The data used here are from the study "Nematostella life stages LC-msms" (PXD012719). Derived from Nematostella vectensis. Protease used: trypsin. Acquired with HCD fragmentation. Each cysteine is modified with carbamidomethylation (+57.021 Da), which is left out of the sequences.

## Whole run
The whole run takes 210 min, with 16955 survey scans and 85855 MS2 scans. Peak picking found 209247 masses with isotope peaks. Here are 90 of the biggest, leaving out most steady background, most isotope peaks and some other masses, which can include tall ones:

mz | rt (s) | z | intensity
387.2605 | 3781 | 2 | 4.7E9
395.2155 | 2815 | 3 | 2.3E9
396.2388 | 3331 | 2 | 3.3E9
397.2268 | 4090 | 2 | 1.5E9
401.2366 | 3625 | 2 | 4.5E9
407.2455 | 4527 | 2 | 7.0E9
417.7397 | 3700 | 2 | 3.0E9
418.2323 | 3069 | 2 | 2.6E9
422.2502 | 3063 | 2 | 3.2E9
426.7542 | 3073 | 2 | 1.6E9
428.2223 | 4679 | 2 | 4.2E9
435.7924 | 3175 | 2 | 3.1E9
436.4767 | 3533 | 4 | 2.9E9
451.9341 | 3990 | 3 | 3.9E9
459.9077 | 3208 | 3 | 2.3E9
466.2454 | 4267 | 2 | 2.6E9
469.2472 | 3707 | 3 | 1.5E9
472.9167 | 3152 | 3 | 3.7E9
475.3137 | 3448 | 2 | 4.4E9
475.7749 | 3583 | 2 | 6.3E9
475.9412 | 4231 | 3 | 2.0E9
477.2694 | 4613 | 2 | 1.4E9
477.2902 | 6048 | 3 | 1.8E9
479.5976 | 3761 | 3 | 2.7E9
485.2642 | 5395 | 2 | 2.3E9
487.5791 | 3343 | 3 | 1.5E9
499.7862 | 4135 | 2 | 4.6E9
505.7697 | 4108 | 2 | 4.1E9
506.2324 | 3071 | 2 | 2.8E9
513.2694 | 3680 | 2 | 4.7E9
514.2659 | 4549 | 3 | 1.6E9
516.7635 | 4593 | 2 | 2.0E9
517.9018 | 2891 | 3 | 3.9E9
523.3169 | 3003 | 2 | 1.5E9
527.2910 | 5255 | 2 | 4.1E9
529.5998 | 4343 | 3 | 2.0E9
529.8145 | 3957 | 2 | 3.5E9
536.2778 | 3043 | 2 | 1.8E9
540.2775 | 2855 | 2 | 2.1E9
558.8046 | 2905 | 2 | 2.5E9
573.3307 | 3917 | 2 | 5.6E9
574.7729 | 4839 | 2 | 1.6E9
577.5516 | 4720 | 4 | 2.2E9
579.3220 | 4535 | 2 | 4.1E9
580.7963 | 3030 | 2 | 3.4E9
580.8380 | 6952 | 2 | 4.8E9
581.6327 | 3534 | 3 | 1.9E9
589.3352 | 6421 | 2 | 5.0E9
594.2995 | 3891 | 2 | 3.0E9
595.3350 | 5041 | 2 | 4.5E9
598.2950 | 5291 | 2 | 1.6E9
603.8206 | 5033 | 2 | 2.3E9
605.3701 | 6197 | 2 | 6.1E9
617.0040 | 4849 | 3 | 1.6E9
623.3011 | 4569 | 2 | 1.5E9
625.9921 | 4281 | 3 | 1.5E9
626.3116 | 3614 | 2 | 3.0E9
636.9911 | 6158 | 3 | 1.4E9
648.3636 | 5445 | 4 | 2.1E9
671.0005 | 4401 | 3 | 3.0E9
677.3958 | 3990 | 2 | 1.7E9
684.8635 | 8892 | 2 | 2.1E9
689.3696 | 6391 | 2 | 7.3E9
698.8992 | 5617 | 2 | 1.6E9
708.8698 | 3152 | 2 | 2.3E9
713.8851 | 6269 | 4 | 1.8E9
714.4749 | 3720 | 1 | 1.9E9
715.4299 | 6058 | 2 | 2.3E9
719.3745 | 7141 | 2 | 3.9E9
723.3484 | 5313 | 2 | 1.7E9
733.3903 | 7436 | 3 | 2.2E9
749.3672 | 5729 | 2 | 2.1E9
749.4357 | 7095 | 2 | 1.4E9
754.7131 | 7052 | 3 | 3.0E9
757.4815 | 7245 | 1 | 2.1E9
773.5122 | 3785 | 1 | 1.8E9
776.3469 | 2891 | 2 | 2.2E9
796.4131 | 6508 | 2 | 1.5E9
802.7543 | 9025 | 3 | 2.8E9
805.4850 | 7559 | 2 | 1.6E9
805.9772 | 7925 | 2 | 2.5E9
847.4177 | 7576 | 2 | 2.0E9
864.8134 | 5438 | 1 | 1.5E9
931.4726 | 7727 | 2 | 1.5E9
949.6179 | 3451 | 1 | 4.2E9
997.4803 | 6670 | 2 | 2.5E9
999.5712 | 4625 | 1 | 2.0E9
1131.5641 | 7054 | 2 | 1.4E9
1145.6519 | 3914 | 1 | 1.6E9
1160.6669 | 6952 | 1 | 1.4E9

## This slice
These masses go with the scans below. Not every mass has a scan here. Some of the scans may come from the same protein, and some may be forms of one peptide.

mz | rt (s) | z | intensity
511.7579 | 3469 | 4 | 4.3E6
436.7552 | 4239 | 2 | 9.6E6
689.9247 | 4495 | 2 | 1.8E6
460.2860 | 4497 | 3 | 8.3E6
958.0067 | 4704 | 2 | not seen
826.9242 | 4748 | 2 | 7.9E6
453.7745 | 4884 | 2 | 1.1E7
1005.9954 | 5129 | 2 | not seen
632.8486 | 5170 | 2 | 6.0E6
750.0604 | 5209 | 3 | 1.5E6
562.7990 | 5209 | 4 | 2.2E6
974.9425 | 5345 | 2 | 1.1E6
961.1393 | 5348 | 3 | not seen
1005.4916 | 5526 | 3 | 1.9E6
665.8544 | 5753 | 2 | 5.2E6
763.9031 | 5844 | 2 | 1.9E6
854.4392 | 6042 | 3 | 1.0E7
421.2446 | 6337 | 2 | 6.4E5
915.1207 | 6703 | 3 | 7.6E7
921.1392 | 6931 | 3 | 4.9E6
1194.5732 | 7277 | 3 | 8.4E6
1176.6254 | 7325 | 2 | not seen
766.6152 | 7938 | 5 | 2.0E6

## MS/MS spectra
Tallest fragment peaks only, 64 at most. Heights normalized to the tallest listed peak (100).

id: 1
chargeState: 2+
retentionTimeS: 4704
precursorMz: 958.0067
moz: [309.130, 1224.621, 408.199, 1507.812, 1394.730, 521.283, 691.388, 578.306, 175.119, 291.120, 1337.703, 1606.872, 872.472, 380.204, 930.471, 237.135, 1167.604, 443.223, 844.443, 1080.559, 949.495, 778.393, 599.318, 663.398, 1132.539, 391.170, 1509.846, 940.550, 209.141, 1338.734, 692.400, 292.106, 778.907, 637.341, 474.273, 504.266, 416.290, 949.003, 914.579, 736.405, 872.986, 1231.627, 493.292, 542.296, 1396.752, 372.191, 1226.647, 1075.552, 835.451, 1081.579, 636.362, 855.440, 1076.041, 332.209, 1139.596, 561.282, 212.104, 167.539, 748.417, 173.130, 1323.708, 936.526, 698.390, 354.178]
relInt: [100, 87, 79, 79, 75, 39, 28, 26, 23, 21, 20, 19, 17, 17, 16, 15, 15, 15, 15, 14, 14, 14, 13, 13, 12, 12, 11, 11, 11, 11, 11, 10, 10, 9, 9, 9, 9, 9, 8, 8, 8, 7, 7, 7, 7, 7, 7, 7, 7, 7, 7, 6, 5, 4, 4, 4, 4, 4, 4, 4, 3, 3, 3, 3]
Assignment: NGHVLGIGSGSTVVYAVER, secure
Source protein: Ribose-5-phosphate isomerase (NEMVEDRAFT_v1g247895, A7SX61)
Labelled peaks: y1 = 175.12 | int. HV-CO = 209.14 | int. HV = 237.14 | b3-H2O = 291.12 | b3-NH3 = 292.11 | b3 = 309.13 | a4 = 380.20 | b4-NH3 = 391.17 | b4 = 408.20 | y4 = 474.27 | a5 = 493.29 | b5-NH3 = 504.27 | b5 = 521.28 | b6-NH3 = 561.28 | b6 = 578.31 | y5 = 637.34 | a7 = 663.40 | b7 = 691.39 | y6 = 736.41 | b8 = 748.42 | b9 = 835.45 | y17++ = 872.47 | y8 = 936.53 | prec-H2O++ = 949.00 | prec-NH3++ = 949.50 | b12 = 1080.56 | y11 = 1167.60 | y12 = 1224.62 | y13 = 1337.70 | y14 = 1394.73 | y15 = 1507.81 | y16 = 1606.87

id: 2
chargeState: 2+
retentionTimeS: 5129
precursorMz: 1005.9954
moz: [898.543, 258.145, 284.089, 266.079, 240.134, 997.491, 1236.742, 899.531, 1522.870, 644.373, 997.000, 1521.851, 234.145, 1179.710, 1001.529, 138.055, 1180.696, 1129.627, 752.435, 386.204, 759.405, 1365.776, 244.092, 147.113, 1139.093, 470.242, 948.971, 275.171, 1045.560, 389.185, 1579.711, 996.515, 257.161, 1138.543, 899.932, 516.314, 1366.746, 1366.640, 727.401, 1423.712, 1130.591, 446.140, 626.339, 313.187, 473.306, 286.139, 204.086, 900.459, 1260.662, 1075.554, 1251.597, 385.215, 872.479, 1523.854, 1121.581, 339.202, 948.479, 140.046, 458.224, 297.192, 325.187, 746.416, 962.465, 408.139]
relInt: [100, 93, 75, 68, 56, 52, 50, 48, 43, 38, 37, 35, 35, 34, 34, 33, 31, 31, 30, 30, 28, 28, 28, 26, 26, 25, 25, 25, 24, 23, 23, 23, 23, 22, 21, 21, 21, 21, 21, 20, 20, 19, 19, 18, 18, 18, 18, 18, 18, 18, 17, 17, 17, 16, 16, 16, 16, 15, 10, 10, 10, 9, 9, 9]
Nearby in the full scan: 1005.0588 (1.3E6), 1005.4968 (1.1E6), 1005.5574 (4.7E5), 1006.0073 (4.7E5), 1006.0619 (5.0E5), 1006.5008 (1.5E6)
Assignment: LTQDEYMKEIDQLQQK via the M+1 peak, secure
Source protein: RNA helicase (NEMVEDRAFT_v1g95706, A7RWA7)
Labelled peaks: y1 = 147.11 | y2-H2O = 257.16 | y2-NH3 = 258.15 | y2 = 275.17 | b3-H2O = 325.19 | y3-NH3 = 386.20 | int. MKE = 389.19 | int. DEY = 408.14 | b4 = 458.22 | y4 = 516.31 | y5 = 644.37 | y6 = 759.41 | y7 = 872.48 | y15++ = 948.97 | prec-NH3++ = 997.00 | y8 = 1001.53 | y9 = 1129.63 | b10 = 1251.60 | y10 = 1260.66 | b11 = 1366.64 | y11 = 1423.71

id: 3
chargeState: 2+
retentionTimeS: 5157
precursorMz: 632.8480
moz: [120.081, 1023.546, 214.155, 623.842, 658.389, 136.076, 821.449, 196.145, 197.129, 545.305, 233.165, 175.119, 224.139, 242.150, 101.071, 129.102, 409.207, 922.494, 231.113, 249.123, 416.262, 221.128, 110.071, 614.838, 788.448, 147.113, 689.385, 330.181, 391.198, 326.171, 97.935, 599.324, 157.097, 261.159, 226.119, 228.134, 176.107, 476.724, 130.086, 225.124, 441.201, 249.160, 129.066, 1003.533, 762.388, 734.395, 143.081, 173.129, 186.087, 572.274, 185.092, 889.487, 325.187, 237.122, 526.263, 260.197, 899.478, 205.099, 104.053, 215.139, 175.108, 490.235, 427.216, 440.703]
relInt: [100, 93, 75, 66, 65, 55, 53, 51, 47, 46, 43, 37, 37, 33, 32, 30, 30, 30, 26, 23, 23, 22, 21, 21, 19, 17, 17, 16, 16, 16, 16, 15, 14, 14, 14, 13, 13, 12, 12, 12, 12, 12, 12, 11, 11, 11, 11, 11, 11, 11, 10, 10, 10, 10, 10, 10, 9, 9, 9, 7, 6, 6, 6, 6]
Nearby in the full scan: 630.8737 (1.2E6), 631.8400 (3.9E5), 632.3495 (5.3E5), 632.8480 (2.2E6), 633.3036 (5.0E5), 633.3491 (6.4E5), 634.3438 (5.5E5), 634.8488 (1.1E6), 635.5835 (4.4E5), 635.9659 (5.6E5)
Assignment: QLTTYIEQLR, secure
Source protein: RNA helicase (NEMVEDRAFT_v1g95706, A7RWA7)
Labelled peaks: a1 = 101.07 | imm. Y = 136.08 | y1 = 175.12 | int. LT-H2O = 197.13 | a2 = 214.16 | int. LT = 215.14 | b2-H2O = 224.14 | b2-NH3 = 225.12 | b2 = 242.15 | b3-H2O = 325.19 | b3-NH3 = 326.17 | y3 = 416.26 | b4-NH3 = 427.22 | y4 = 545.31 | prec-H2O++ = 623.84 | y5 = 658.39 | y6 = 821.45 | y7 = 922.49 | y8 = 1023.55

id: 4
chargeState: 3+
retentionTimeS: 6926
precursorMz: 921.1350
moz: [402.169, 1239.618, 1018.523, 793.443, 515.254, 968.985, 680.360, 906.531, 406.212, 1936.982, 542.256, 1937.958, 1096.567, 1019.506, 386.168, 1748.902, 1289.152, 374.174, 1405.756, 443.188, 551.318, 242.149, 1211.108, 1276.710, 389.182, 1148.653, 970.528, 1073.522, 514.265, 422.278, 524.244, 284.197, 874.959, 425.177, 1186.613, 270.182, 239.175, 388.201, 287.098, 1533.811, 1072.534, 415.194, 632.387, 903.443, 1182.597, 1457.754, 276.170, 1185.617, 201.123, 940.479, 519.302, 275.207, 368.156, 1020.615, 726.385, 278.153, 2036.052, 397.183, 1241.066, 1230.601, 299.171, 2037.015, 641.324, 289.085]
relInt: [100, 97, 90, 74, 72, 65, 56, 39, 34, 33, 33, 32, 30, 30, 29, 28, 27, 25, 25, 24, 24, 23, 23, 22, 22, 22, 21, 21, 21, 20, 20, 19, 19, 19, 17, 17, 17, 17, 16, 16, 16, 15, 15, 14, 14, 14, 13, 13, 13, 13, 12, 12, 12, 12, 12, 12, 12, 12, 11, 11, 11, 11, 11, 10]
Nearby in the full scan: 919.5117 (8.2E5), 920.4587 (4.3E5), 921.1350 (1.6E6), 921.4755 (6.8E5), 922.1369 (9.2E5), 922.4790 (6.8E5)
Assignment: ALVGGGDGVVGMSQQEQELIIEEFKK, probable
Source protein: RNA helicase (NEMVEDRAFT_v1g95706, A7RWA7)
Labelled peaks: int. LVG = 270.18 | y2 = 275.21 | int. FK = 276.17 | b3 = 284.20 | int. GGGD = 287.10 | int. QQE-H2O = 368.16 | int. QQE = 386.17 | y3 = 422.28 | y4 = 551.32 | y5 = 680.36 | b9 = 726.39 | y6 = 793.44 | y14++ = 874.96 | y7 = 906.53 | y15++ = 940.48 | y16++ = 968.99 | y17++ = 1018.52 | y19++ = 1096.57 | y9 = 1148.65 | y21++ = 1182.60 | y22++ = 1211.11 | y23-H2O++ = 1230.60 | y23++ = 1239.62 | y10 = 1276.71 | y24++ = 1289.15 | y11 = 1405.76 | y12 = 1533.81 | y14 = 1748.90 | y16 = 1936.98 | y17 = 2036.05

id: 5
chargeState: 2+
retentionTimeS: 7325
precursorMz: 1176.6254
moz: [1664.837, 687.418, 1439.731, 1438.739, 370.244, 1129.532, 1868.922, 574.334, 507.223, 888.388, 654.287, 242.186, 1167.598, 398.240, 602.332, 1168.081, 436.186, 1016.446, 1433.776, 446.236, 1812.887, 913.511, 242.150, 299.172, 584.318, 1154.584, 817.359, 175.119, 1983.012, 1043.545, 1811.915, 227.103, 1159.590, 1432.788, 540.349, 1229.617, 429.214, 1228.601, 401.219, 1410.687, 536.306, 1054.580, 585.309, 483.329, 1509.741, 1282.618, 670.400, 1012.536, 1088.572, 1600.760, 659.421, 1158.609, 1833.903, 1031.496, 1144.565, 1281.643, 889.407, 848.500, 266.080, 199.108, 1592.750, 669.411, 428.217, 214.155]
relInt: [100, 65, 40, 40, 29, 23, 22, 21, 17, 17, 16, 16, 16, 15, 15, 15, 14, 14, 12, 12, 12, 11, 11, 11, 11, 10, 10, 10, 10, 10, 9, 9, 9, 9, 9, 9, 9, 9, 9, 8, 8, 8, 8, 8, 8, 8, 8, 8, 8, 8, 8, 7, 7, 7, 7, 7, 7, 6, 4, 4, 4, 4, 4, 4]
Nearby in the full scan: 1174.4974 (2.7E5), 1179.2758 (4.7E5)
Assignment: no peptide assigned

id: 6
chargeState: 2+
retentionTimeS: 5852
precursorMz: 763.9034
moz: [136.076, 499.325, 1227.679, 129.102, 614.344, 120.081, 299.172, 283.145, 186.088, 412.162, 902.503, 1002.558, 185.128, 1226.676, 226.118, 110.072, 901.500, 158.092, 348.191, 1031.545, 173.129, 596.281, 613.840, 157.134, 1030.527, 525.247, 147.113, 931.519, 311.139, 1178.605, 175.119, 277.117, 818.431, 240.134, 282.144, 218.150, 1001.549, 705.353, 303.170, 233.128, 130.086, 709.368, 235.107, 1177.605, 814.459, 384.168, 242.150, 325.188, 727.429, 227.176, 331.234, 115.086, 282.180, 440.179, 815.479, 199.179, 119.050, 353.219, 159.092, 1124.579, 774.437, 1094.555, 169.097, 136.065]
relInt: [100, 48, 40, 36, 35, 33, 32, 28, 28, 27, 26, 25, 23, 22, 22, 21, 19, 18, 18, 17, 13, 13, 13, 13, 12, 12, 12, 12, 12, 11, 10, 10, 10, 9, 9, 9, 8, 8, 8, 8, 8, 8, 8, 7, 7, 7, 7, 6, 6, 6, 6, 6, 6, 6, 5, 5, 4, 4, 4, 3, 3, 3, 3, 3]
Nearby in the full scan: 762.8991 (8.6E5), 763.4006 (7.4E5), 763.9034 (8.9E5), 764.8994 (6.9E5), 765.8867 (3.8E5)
Assignment: [Gln->pyro-Glu]-QYHLALLTNDTVR, secure
Source protein: RNA helicase (NEMVEDRAFT_v1g95706, A7RWA7)
Labelled peaks: imm. H = 110.07 | imm. Y = 136.08 | y1-NH3 = 158.09 | y1 = 175.12 | a3 = 384.17 | b3 = 412.16 | b4 = 525.25 | b5 = 596.28 | y6 = 705.35 | b6 = 709.37 | y7 = 818.43 | y8 = 931.52 | y9 = 1002.56
Further peaks fit a co-eluting peptide: LAYFESSIDPALAK, charge 2, m/z 762.90; its peaks: y1 = 147.11 | b2 = 185.13 | y2 = 218.15 | y3 = 331.23 | b3 = 348.19 | y5 = 499.33 | y9 = 901.50 | y11 = 1177.61

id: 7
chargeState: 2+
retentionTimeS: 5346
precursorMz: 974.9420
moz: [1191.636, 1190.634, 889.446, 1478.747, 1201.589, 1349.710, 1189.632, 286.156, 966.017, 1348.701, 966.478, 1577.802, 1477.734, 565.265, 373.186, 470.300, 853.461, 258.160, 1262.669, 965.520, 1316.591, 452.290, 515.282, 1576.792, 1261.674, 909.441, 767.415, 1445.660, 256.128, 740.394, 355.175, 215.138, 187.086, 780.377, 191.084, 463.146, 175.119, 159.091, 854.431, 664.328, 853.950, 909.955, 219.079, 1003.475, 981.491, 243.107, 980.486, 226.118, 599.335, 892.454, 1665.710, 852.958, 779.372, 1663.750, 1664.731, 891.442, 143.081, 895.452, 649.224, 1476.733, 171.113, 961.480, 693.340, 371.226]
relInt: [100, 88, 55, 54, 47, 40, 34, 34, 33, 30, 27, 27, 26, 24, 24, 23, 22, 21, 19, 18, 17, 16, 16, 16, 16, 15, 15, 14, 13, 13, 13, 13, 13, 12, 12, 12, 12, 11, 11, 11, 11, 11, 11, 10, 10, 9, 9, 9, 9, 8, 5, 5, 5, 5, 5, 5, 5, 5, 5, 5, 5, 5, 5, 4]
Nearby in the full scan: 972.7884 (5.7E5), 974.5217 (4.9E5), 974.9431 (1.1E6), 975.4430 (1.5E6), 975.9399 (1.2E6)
Assignment: VWSMEDPTNPQVSEMAK, secure
Source protein: Uncharacterized protein (NEMVEDRAFT_v1g83048, A7RJA6)
Labelled peaks: imm. W = 159.09 | a2 = 258.16 | b2 = 286.16 | b3-H2O = 355.18 | b3 = 373.19 | int. SMED = 463.15 | y5 = 565.27 | y6 = 664.33 | y8 = 889.45 | y9 = 1003.48 | y11 = 1201.59 | y13 = 1445.66 | y15 = 1663.75

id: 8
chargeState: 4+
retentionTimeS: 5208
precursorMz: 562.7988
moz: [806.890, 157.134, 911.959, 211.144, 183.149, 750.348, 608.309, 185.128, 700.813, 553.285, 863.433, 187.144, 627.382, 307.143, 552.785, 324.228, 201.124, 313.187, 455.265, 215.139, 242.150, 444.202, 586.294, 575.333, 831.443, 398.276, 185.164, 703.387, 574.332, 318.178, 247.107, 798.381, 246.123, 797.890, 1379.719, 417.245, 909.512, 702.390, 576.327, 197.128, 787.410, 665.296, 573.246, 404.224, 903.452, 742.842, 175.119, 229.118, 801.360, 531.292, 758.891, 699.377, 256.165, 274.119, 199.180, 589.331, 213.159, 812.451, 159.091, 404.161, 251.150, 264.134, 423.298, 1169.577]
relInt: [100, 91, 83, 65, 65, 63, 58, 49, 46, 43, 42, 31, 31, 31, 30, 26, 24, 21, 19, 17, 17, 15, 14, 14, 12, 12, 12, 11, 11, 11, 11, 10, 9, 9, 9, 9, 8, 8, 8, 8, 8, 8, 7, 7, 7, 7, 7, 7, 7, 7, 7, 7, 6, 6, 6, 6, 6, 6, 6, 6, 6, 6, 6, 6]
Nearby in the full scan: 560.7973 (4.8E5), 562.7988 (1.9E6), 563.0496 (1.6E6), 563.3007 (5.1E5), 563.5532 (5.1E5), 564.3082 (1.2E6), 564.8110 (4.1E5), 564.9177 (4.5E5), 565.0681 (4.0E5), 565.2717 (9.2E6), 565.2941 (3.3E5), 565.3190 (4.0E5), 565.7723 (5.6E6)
Assignment: ALAGIPLLVAQREDEVEHCK, secure
Source protein: Uncharacterized protein (NEMVEDRAFT_v1g168575, A7SBA3)
Labelled peaks: a2 = 157.13 | int. IP-CO = 183.15 | b2 = 185.13 | int. LV-CO = 185.16 | int. EV-CO = 201.12 | int. IP = 211.14 | int. LV = 213.16 | int. EV = 229.12 | int. LAG = 242.15 | b3 = 256.17 | y2 = 307.14 | b4 = 313.19 | int. IPL = 324.23 | int. PLLV = 423.30 | y3 = 444.20 | y4 = 573.25 | y15+++ = 608.31 | y10++ = 665.30 | y11++ = 700.81 | y12++ = 750.35 | y13-H2O++ = 797.89 | y13-NH3++ = 798.38 | y6 = 801.36 | y13++ = 806.89 | y14++ = 863.43 | y15-NH3++ = 903.45 | y15++ = 911.96

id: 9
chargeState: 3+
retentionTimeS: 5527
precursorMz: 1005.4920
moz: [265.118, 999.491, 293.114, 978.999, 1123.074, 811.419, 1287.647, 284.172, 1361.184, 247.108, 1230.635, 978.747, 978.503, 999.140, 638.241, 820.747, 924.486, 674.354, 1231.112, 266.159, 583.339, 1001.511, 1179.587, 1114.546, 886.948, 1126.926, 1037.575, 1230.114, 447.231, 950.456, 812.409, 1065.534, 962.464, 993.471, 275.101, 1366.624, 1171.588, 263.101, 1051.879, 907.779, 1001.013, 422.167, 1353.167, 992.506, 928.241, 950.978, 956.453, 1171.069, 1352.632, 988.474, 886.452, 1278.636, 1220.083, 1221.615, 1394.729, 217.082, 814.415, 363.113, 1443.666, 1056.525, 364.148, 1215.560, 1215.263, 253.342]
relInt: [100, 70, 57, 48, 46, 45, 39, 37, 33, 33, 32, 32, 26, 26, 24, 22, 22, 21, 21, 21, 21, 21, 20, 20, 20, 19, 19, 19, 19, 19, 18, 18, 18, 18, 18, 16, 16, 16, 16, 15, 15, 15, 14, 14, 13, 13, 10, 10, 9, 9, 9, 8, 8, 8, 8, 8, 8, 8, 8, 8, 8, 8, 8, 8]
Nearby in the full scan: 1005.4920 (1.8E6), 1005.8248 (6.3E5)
Assignment: EYFDTLDETKFTENDKLLHNLYHK via the M+1 peak, secure
Source protein: RNA helicase (NEMVEDRAFT_v1g95706, A7RWA7)
Labelled peaks: int. FD = 263.10 | a2 = 265.12 | y2-H2O = 266.16 | b2-H2O = 275.10 | y2 = 284.17 | b2 = 293.11 | int. FDT = 364.15 | b3-H2O = 422.17 | y3 = 447.23 | y9++ = 583.34 | b5-H2O = 638.24 | y5 = 674.35 | y6 = 811.42 | y14++ = 886.45 | y14++ M+1 = 886.95 | y22+++ = 907.78 | y7 = 924.49 | y16-NH3++ = 992.51 | prec-H2O+++ = 999.14 | prec-NH3+++ = 999.49 | y16++ = 1001.01 | y16++ M+1 = 1001.51 | y8 = 1037.58 | y17-H2O++ = 1056.53 | y17++ = 1065.53 | y18-NH3++ = 1114.55 | y18++ = 1123.07 | y19-NH3++ = 1171.07 | y19++ = 1179.59 | y20-NH3++ = 1221.62 | y20++ = 1230.11 | y21-H2O++ = 1278.64 | y21++ = 1287.65 | y22-NH3++ = 1352.63 | y22++ = 1361.18 | y11 = 1394.73

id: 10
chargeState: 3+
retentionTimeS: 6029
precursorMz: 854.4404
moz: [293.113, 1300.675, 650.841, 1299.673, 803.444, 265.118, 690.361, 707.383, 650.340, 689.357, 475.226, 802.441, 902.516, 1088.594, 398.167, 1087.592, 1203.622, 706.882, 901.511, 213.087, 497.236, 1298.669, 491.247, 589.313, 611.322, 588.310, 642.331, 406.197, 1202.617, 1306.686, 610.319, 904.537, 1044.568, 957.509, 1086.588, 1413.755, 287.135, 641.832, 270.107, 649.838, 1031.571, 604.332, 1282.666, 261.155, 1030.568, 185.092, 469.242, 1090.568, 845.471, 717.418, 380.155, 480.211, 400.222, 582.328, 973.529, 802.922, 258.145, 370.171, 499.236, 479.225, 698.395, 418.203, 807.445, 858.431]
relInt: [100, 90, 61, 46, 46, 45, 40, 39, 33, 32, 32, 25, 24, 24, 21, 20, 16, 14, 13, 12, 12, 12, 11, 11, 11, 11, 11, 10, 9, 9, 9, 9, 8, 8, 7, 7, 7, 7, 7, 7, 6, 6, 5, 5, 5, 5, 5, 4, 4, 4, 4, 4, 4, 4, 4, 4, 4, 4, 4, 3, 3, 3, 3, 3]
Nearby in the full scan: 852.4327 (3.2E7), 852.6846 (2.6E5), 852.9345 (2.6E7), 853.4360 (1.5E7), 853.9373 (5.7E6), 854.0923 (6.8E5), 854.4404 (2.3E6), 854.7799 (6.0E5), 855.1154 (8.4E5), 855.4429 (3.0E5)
Assignment: EKLEVVCVPTSFQAQQLITENK, probable
Source protein: Ribose-5-phosphate isomerase (NEMVEDRAFT_v1g247895, A7SX61)
Labelled peaks: b2 = 258.15 | y2 = 261.16 | y4 = 491.25 | y5 = 604.33 | b6 = 698.40 | y6 = 717.42 | y14++ = 802.92 | y7 = 845.47 | b7 = 858.43 | b8 = 957.51 | y8 = 973.53 | y9 = 1044.57 | b19++ = 1086.59

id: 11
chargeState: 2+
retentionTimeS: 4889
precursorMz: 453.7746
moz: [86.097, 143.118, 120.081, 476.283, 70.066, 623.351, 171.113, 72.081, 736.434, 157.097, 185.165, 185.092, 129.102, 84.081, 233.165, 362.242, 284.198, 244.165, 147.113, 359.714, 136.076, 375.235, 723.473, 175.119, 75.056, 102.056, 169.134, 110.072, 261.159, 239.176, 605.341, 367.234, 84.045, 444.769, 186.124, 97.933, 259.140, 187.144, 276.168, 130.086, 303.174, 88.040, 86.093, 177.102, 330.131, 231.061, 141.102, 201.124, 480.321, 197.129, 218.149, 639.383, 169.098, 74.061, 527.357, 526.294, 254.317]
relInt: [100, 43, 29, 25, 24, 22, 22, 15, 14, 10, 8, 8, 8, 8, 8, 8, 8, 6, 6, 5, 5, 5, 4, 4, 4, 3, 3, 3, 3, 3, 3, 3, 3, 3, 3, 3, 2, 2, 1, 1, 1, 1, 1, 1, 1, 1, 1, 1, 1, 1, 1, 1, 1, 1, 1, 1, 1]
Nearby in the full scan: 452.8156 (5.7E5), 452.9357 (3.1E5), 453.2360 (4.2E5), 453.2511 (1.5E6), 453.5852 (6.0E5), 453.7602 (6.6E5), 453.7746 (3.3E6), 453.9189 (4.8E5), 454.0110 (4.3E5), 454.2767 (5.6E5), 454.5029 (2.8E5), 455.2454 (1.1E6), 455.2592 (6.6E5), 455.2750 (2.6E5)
Assignment: GILFTVTR, secure
Source protein: RNA helicase (NEMVEDRAFT_v1g95706, A7RWA7)
Labelled peaks: imm. V = 72.08 | imm. T = 74.06 | imm. L/I = 86.10 | imm. F = 120.08 | a2 = 143.12 | b2 = 171.11 | y1 = 175.12 | int. TV = 201.12 | int. LF-CO = 233.17 | y2-NH3 = 259.14 | int. LF = 261.16 | y2 = 276.17 | b3 = 284.20 | y5-H2O++ = 303.17 | y6-H2O++ = 359.71 | y3 = 375.24 | prec-H2O++ = 444.77 | y4 = 476.28 | y5-H2O = 605.34 | y5 = 623.35 | y6 = 736.43

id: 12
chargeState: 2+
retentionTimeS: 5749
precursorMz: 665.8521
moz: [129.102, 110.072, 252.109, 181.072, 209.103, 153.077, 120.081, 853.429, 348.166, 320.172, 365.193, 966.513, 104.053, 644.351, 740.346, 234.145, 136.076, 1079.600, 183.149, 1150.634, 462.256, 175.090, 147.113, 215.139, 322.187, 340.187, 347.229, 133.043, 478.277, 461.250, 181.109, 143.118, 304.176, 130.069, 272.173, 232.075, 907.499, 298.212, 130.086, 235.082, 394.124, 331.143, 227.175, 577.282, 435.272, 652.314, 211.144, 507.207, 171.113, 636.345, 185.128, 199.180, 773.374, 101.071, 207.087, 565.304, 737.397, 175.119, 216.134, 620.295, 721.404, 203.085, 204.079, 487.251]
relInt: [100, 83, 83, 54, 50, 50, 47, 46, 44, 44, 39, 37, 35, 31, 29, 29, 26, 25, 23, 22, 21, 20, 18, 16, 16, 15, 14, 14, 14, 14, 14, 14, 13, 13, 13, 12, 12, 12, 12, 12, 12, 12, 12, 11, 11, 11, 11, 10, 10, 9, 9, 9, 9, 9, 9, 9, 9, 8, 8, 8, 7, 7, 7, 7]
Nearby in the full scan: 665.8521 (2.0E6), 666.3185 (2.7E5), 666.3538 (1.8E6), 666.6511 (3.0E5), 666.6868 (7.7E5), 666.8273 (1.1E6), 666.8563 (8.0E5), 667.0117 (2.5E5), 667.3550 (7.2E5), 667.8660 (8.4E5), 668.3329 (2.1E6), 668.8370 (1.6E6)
Assignment: [Carbamyl]-HAILQAVHENR, favoured
Source protein: RNA helicase (NEMVEDRAFT_v1g121518, A7SKC5), if the peptide is right
Labelled peaks: imm. Q = 101.07 | imm. H = 110.07 | a1 = 153.08 | y1 = 175.12 | b1 = 181.07 | b2 = 252.11 | int. AIL = 298.21 | b3 = 365.19 | b4 = 478.28 | y7 = 853.43 | y8 = 966.51 | y9 = 1079.60 | y10 = 1150.63

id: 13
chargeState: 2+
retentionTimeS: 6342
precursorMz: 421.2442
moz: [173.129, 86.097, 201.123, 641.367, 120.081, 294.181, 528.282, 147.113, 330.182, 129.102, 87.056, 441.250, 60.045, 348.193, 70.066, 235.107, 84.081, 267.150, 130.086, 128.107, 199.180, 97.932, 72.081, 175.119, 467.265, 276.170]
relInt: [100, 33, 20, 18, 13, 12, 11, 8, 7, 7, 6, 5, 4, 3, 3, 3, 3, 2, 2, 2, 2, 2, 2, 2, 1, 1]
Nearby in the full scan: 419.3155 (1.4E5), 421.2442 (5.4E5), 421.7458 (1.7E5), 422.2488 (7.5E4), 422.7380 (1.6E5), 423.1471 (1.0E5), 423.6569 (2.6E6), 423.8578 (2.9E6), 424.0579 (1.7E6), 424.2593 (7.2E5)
Assignment: SLLSFFK, secure
Source protein: COMM domain-containing protein (NEMVEDRAFT_v1g116741, A7SFX4)
Labelled peaks: a1 = 60.05 | imm. K-NH3 = 84.08 | imm. L/I = 86.10 | imm. F = 120.08 | y1-H2O = 129.10 | y1-NH3 = 130.09 | y1 = 147.11 | a2 = 173.13 | b2 = 201.12 | int. SF = 235.11 | y2-H2O = 276.17 | y2 = 294.18 | int. LSF-H2O = 330.18 | int. LSF = 348.19 | y3 = 441.25 | y4 = 528.28 | y5 = 641.37

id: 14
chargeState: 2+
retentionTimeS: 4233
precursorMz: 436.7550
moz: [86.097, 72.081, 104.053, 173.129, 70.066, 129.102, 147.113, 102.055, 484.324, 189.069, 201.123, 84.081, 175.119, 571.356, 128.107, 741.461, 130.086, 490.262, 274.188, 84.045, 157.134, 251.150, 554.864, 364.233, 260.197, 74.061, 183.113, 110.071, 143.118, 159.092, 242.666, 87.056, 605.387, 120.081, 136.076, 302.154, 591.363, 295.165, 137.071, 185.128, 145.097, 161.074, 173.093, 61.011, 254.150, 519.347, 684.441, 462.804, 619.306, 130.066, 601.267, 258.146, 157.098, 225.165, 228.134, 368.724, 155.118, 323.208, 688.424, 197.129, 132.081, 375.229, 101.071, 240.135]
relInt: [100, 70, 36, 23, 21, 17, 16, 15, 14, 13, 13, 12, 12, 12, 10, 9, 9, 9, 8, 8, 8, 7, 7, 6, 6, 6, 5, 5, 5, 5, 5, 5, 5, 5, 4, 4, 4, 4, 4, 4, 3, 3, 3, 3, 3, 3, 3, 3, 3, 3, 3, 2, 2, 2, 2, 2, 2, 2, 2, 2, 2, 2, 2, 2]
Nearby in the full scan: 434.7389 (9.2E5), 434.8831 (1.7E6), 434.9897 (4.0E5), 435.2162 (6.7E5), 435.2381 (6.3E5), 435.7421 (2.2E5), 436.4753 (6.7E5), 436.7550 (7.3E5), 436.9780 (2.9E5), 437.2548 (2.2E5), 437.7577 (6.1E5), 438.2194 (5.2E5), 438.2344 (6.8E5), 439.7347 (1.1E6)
Assignment: MGLSPVLR, secure
Source protein: Ribose-5-phosphate isomerase (NEMVEDRAFT_v1g247895, A7SX61)
Labelled peaks: imm. P = 70.07 | imm. V = 72.08 | imm. L/I = 86.10 | imm. M = 104.05 | a2 = 161.07 | int. LS-CO = 173.13 | y1 = 175.12 | int. LS-H2O = 183.11 | b2 = 189.07 | int. PV = 197.13 | int. LS = 201.12 | int. GLS-H2O = 240.14 | y4++ = 242.67 | int. GLS = 258.15 | b3 = 302.15 | y4 = 484.32 | y5 = 571.36 | y6 = 684.44 | y7 = 741.46

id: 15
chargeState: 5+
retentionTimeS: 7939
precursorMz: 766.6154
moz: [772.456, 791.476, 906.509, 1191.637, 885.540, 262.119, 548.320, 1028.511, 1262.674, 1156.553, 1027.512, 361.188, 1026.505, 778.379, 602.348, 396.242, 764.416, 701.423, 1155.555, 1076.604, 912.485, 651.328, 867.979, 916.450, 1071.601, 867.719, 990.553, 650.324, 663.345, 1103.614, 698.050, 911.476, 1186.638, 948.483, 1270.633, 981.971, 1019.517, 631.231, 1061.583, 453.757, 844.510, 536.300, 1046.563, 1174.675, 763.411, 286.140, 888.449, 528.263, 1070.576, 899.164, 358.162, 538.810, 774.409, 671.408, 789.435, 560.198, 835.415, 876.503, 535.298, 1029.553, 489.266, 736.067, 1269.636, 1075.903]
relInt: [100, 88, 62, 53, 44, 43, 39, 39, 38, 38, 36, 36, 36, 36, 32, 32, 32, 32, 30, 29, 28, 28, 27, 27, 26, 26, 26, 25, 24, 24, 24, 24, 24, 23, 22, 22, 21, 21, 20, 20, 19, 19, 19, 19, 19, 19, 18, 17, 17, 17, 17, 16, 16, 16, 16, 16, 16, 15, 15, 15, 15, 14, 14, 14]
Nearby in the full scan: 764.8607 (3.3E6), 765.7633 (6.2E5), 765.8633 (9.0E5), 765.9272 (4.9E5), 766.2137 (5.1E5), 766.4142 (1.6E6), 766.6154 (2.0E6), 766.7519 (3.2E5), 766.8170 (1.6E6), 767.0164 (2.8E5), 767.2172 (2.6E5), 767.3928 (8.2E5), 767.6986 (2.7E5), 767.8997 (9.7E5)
Assignment: VFNPSTLEFVNTLPKPHFLGVNIADGIDPSHLIPK via the M+2 peak, outside chance / VFNPSTLEFVN[Deamidated]TLPKPHFLGVNIADGIDPSHLIPK via the M+1 peak, outside chance
Source protein: Uncharacterized protein (NEMVEDRAFT_v1g83048, A7RJA6), if the peptide is right
Labelled peaks for the first candidate: int. PST = 286.14 | b3 = 361.19 | y7++ = 396.24 | y8++ = 453.76 | int. PSTLE = 528.26 | y10++ = 538.81 | int. PSHLI = 548.32 | y7 = 791.48 | b8 = 888.45 | y8 = 906.51 | y20-H2O++ = 1061.58 | y20++ = 1070.58 | y10 = 1076.60 | y11 = 1191.64 | y12 = 1262.67

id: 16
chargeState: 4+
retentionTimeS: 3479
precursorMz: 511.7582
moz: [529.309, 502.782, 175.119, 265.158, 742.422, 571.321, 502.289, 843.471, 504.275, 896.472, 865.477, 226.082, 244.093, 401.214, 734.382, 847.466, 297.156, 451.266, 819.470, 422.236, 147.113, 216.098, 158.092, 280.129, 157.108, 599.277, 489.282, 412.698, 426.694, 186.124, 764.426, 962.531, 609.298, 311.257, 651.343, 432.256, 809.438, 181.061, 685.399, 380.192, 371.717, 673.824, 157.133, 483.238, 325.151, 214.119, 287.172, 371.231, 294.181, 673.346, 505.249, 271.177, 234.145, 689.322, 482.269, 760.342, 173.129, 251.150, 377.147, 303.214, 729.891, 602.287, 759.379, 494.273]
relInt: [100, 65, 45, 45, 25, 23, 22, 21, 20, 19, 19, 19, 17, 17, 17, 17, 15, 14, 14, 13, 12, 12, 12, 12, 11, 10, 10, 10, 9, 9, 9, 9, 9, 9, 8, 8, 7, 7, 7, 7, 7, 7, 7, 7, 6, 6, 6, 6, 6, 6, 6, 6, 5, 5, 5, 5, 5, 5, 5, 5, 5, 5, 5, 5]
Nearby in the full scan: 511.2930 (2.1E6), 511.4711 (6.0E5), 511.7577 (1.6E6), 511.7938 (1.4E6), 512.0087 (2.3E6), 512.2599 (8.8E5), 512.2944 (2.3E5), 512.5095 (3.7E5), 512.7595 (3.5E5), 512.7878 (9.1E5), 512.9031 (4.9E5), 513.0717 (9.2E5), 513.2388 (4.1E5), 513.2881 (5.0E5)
Assignment: ENVNELKDCVTGGVPERK, secure
Source protein: RNA helicase (NEMVEDRAFT_v1g95706, A7RWA7)
Labelled peaks: y1 = 147.11 | int. GGV = 214.12 | a2 = 216.10 | b2-H2O = 226.08 | b2 = 244.09 | y4++ = 265.16 | y2 = 303.21 | b3-H2O = 325.15 | int. ELK = 371.23 | y7++ = 371.72 | y8++ = 422.24 | y3 = 432.26 | int. VPER = 482.27 | y4 = 529.31 | y11++ = 609.30 | y12++ = 673.35 | y6 = 685.40 | y13++ = 729.89 | y7 = 742.42 | y8 = 843.47

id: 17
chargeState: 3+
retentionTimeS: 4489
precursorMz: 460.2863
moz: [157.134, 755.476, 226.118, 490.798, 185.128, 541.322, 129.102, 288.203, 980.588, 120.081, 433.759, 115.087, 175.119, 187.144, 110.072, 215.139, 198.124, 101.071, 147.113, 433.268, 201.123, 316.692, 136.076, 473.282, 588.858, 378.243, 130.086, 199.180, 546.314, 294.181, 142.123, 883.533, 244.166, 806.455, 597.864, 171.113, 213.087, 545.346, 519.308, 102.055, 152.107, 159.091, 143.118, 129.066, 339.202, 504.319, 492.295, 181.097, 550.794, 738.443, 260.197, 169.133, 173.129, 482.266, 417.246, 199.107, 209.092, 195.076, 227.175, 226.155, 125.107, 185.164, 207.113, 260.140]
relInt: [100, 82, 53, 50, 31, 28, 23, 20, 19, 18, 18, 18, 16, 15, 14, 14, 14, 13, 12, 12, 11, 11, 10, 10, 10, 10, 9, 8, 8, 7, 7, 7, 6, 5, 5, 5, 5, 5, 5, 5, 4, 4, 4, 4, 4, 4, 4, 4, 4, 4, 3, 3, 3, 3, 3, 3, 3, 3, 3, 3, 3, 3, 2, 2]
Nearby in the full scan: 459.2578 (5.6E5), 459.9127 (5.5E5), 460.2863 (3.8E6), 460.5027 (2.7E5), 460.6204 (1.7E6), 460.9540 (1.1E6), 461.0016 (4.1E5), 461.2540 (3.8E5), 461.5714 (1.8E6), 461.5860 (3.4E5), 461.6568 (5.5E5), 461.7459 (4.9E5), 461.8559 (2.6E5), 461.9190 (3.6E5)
Assignment: ALLTPQPLKELR, secure
Source protein: Uncharacterized protein (NEMVEDRAFT_v1g168575, A7SBA3)
Labelled peaks: imm. Q = 101.07 | imm. E = 102.06 | a2 = 157.13 | int. TP-CO = 171.11 | y1 = 175.12 | int. TP-H2O = 181.10 | b2 = 185.13 | int. LT-CO = 187.14 | int. PQ-CO = 198.12 | int. TP = 199.11 | int. LL-CO = 199.18 | int. LT = 215.14 | int. PQ = 226.12 | int. LL = 227.18 | y2 = 288.20 | int. QPL = 339.20 | y6++ = 378.24 | y3 = 417.25 | y7-H2O++ = 433.27 | y7-NH3++ = 433.76 | y8++ = 490.80 | y9++ = 541.32 | y4 = 545.35 | y10-H2O++ = 588.86 | y10++ = 597.86 | y6 = 755.48 | y7 = 883.53 | y8 = 980.59

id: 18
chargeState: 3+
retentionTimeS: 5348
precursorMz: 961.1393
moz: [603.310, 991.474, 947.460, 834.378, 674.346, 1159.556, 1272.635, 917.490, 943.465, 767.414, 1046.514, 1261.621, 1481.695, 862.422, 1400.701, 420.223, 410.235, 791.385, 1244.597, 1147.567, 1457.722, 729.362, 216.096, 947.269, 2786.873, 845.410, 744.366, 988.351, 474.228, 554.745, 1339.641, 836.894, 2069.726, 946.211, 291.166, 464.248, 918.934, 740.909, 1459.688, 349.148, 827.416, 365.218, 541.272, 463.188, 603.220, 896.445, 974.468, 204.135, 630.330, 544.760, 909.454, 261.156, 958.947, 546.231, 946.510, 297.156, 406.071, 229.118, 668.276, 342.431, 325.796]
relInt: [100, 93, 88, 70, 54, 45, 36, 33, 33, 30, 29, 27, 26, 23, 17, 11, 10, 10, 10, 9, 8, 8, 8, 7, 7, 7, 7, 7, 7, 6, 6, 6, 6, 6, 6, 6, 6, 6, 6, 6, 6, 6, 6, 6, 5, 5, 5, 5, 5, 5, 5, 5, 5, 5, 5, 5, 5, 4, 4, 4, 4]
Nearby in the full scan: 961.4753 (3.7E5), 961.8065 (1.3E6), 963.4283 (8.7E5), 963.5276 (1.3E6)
Assignment: KYQEELAEPAIQGYNTVICAPTNSGK, secure
Source protein: RNA helicase (NEMVEDRAFT_v1g95706, A7RWA7)
Labelled peaks: y2 = 204.14 | int. NT = 216.10 | y3 = 291.17 | int. QGY = 349.15 | b3 = 420.22 | y9++ = 474.23 | b9++ = 544.76 | y6 = 603.31 | y7 = 674.35 | b13++ = 729.36 | b6 = 791.39 | y8 = 834.38 | b7-NH3 = 845.41 | b7 = 862.42 | b16-H2O++ = 909.45 | y9 = 947.46 | b8 = 991.47 | y10 = 1046.51 | y11 = 1147.57 | b10 = 1159.56 | y12-NH3 = 1244.60 | y12 = 1261.62 | b11 = 1272.64 | b24++ = 1339.64 | b12 = 1400.70 | b13 = 1457.72 | y14 = 1481.70

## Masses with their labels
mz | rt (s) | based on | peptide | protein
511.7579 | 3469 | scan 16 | ENVNELKDCVTGGVPERK | RNA helicase (A7RWA7)
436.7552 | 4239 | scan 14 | MGLSPVLR | Ribose-5-phosphate isomerase (A7SX61)
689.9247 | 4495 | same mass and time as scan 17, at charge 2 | ALLTPQPLKELR | Uncharacterized protein (A7SBA3)
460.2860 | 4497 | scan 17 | ALLTPQPLKELR | Uncharacterized protein (A7SBA3)
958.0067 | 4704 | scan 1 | NGHVLGIGSGSTVVYAVER | Ribose-5-phosphate isomerase (A7SX61)
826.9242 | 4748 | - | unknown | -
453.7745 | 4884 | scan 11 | GILFTVTR | RNA helicase (A7RWA7)
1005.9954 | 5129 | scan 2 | LTQDEYMKEIDQLQQK via the M+1 peak | RNA helicase (A7RWA7)
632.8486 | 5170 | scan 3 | QLTTYIEQLR | RNA helicase (A7RWA7)
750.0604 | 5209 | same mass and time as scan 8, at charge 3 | ALAGIPLLVAQREDEVEHCK | Uncharacterized protein (A7SBA3)
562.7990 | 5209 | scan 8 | ALAGIPLLVAQREDEVEHCK | Uncharacterized protein (A7SBA3)
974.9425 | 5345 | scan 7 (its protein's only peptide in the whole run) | VWSMEDPTNPQVSEMAK | Uncharacterized protein (A7RJA6) (rests on one peptide)
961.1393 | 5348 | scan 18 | KYQEELAEPAIQGYNTVICAPTNSGK | RNA helicase (A7RWA7)
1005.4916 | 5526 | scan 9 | EYFDTLDETKFTENDKLLHNLYHK via the M+1 peak | RNA helicase (A7RWA7)
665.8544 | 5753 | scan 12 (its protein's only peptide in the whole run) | [Carbamyl]-HAILQAVHENR (uncertain) | RNA helicase (A7SKC5), if the peptide is right (rests on one peptide)
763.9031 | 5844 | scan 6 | [Gln->pyro-Glu]-QYHLALLTNDTVR | RNA helicase (A7RWA7)
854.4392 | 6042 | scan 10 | EKLEVVCVPTSFQAQQLITENK | Ribose-5-phosphate isomerase (A7SX61)
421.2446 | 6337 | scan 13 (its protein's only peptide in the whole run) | SLLSFFK | COMM domain-containing protein (A7SFX4) (rests on one peptide)
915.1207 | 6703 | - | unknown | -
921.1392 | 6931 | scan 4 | ALVGGGDGVVGMSQQEQELIIEEFKK | RNA helicase (A7RWA7)
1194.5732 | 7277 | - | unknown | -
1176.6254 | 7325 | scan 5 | unknown | -
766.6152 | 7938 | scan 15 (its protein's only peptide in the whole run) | VFNPSTLEFVNTLPKPHFLGVNIADGIDPSHLIPK via the M+2 peak (only a guess) | Uncharacterized protein (A7RJA6), if the peptide is right (rests on one peptide)

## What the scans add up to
- Scans 1, 10 and 14: 3 peptides of Ribose-5-phosphate isomerase (NEMVEDRAFT_v1g247895, A7SX61). These scans cover residues 19-37, 45-66 and 155-162 of its 231 residues.
- Scans 2, 3, 4, 6, 9, 11, 16 and 18: 8 peptides of RNA helicase (NEMVEDRAFT_v1g95706, A7RWA7). These scans cover residues 5-30, 202-219, 265-287, 297-320, 354-361, 385-410 and 494-509 of its 672 residues.
- Scans 8 and 17: 2 peptides of Uncharacterized protein (NEMVEDRAFT_v1g168575, A7SBA3). These scans cover residues 73-84 and 111-130 of its 389 residues.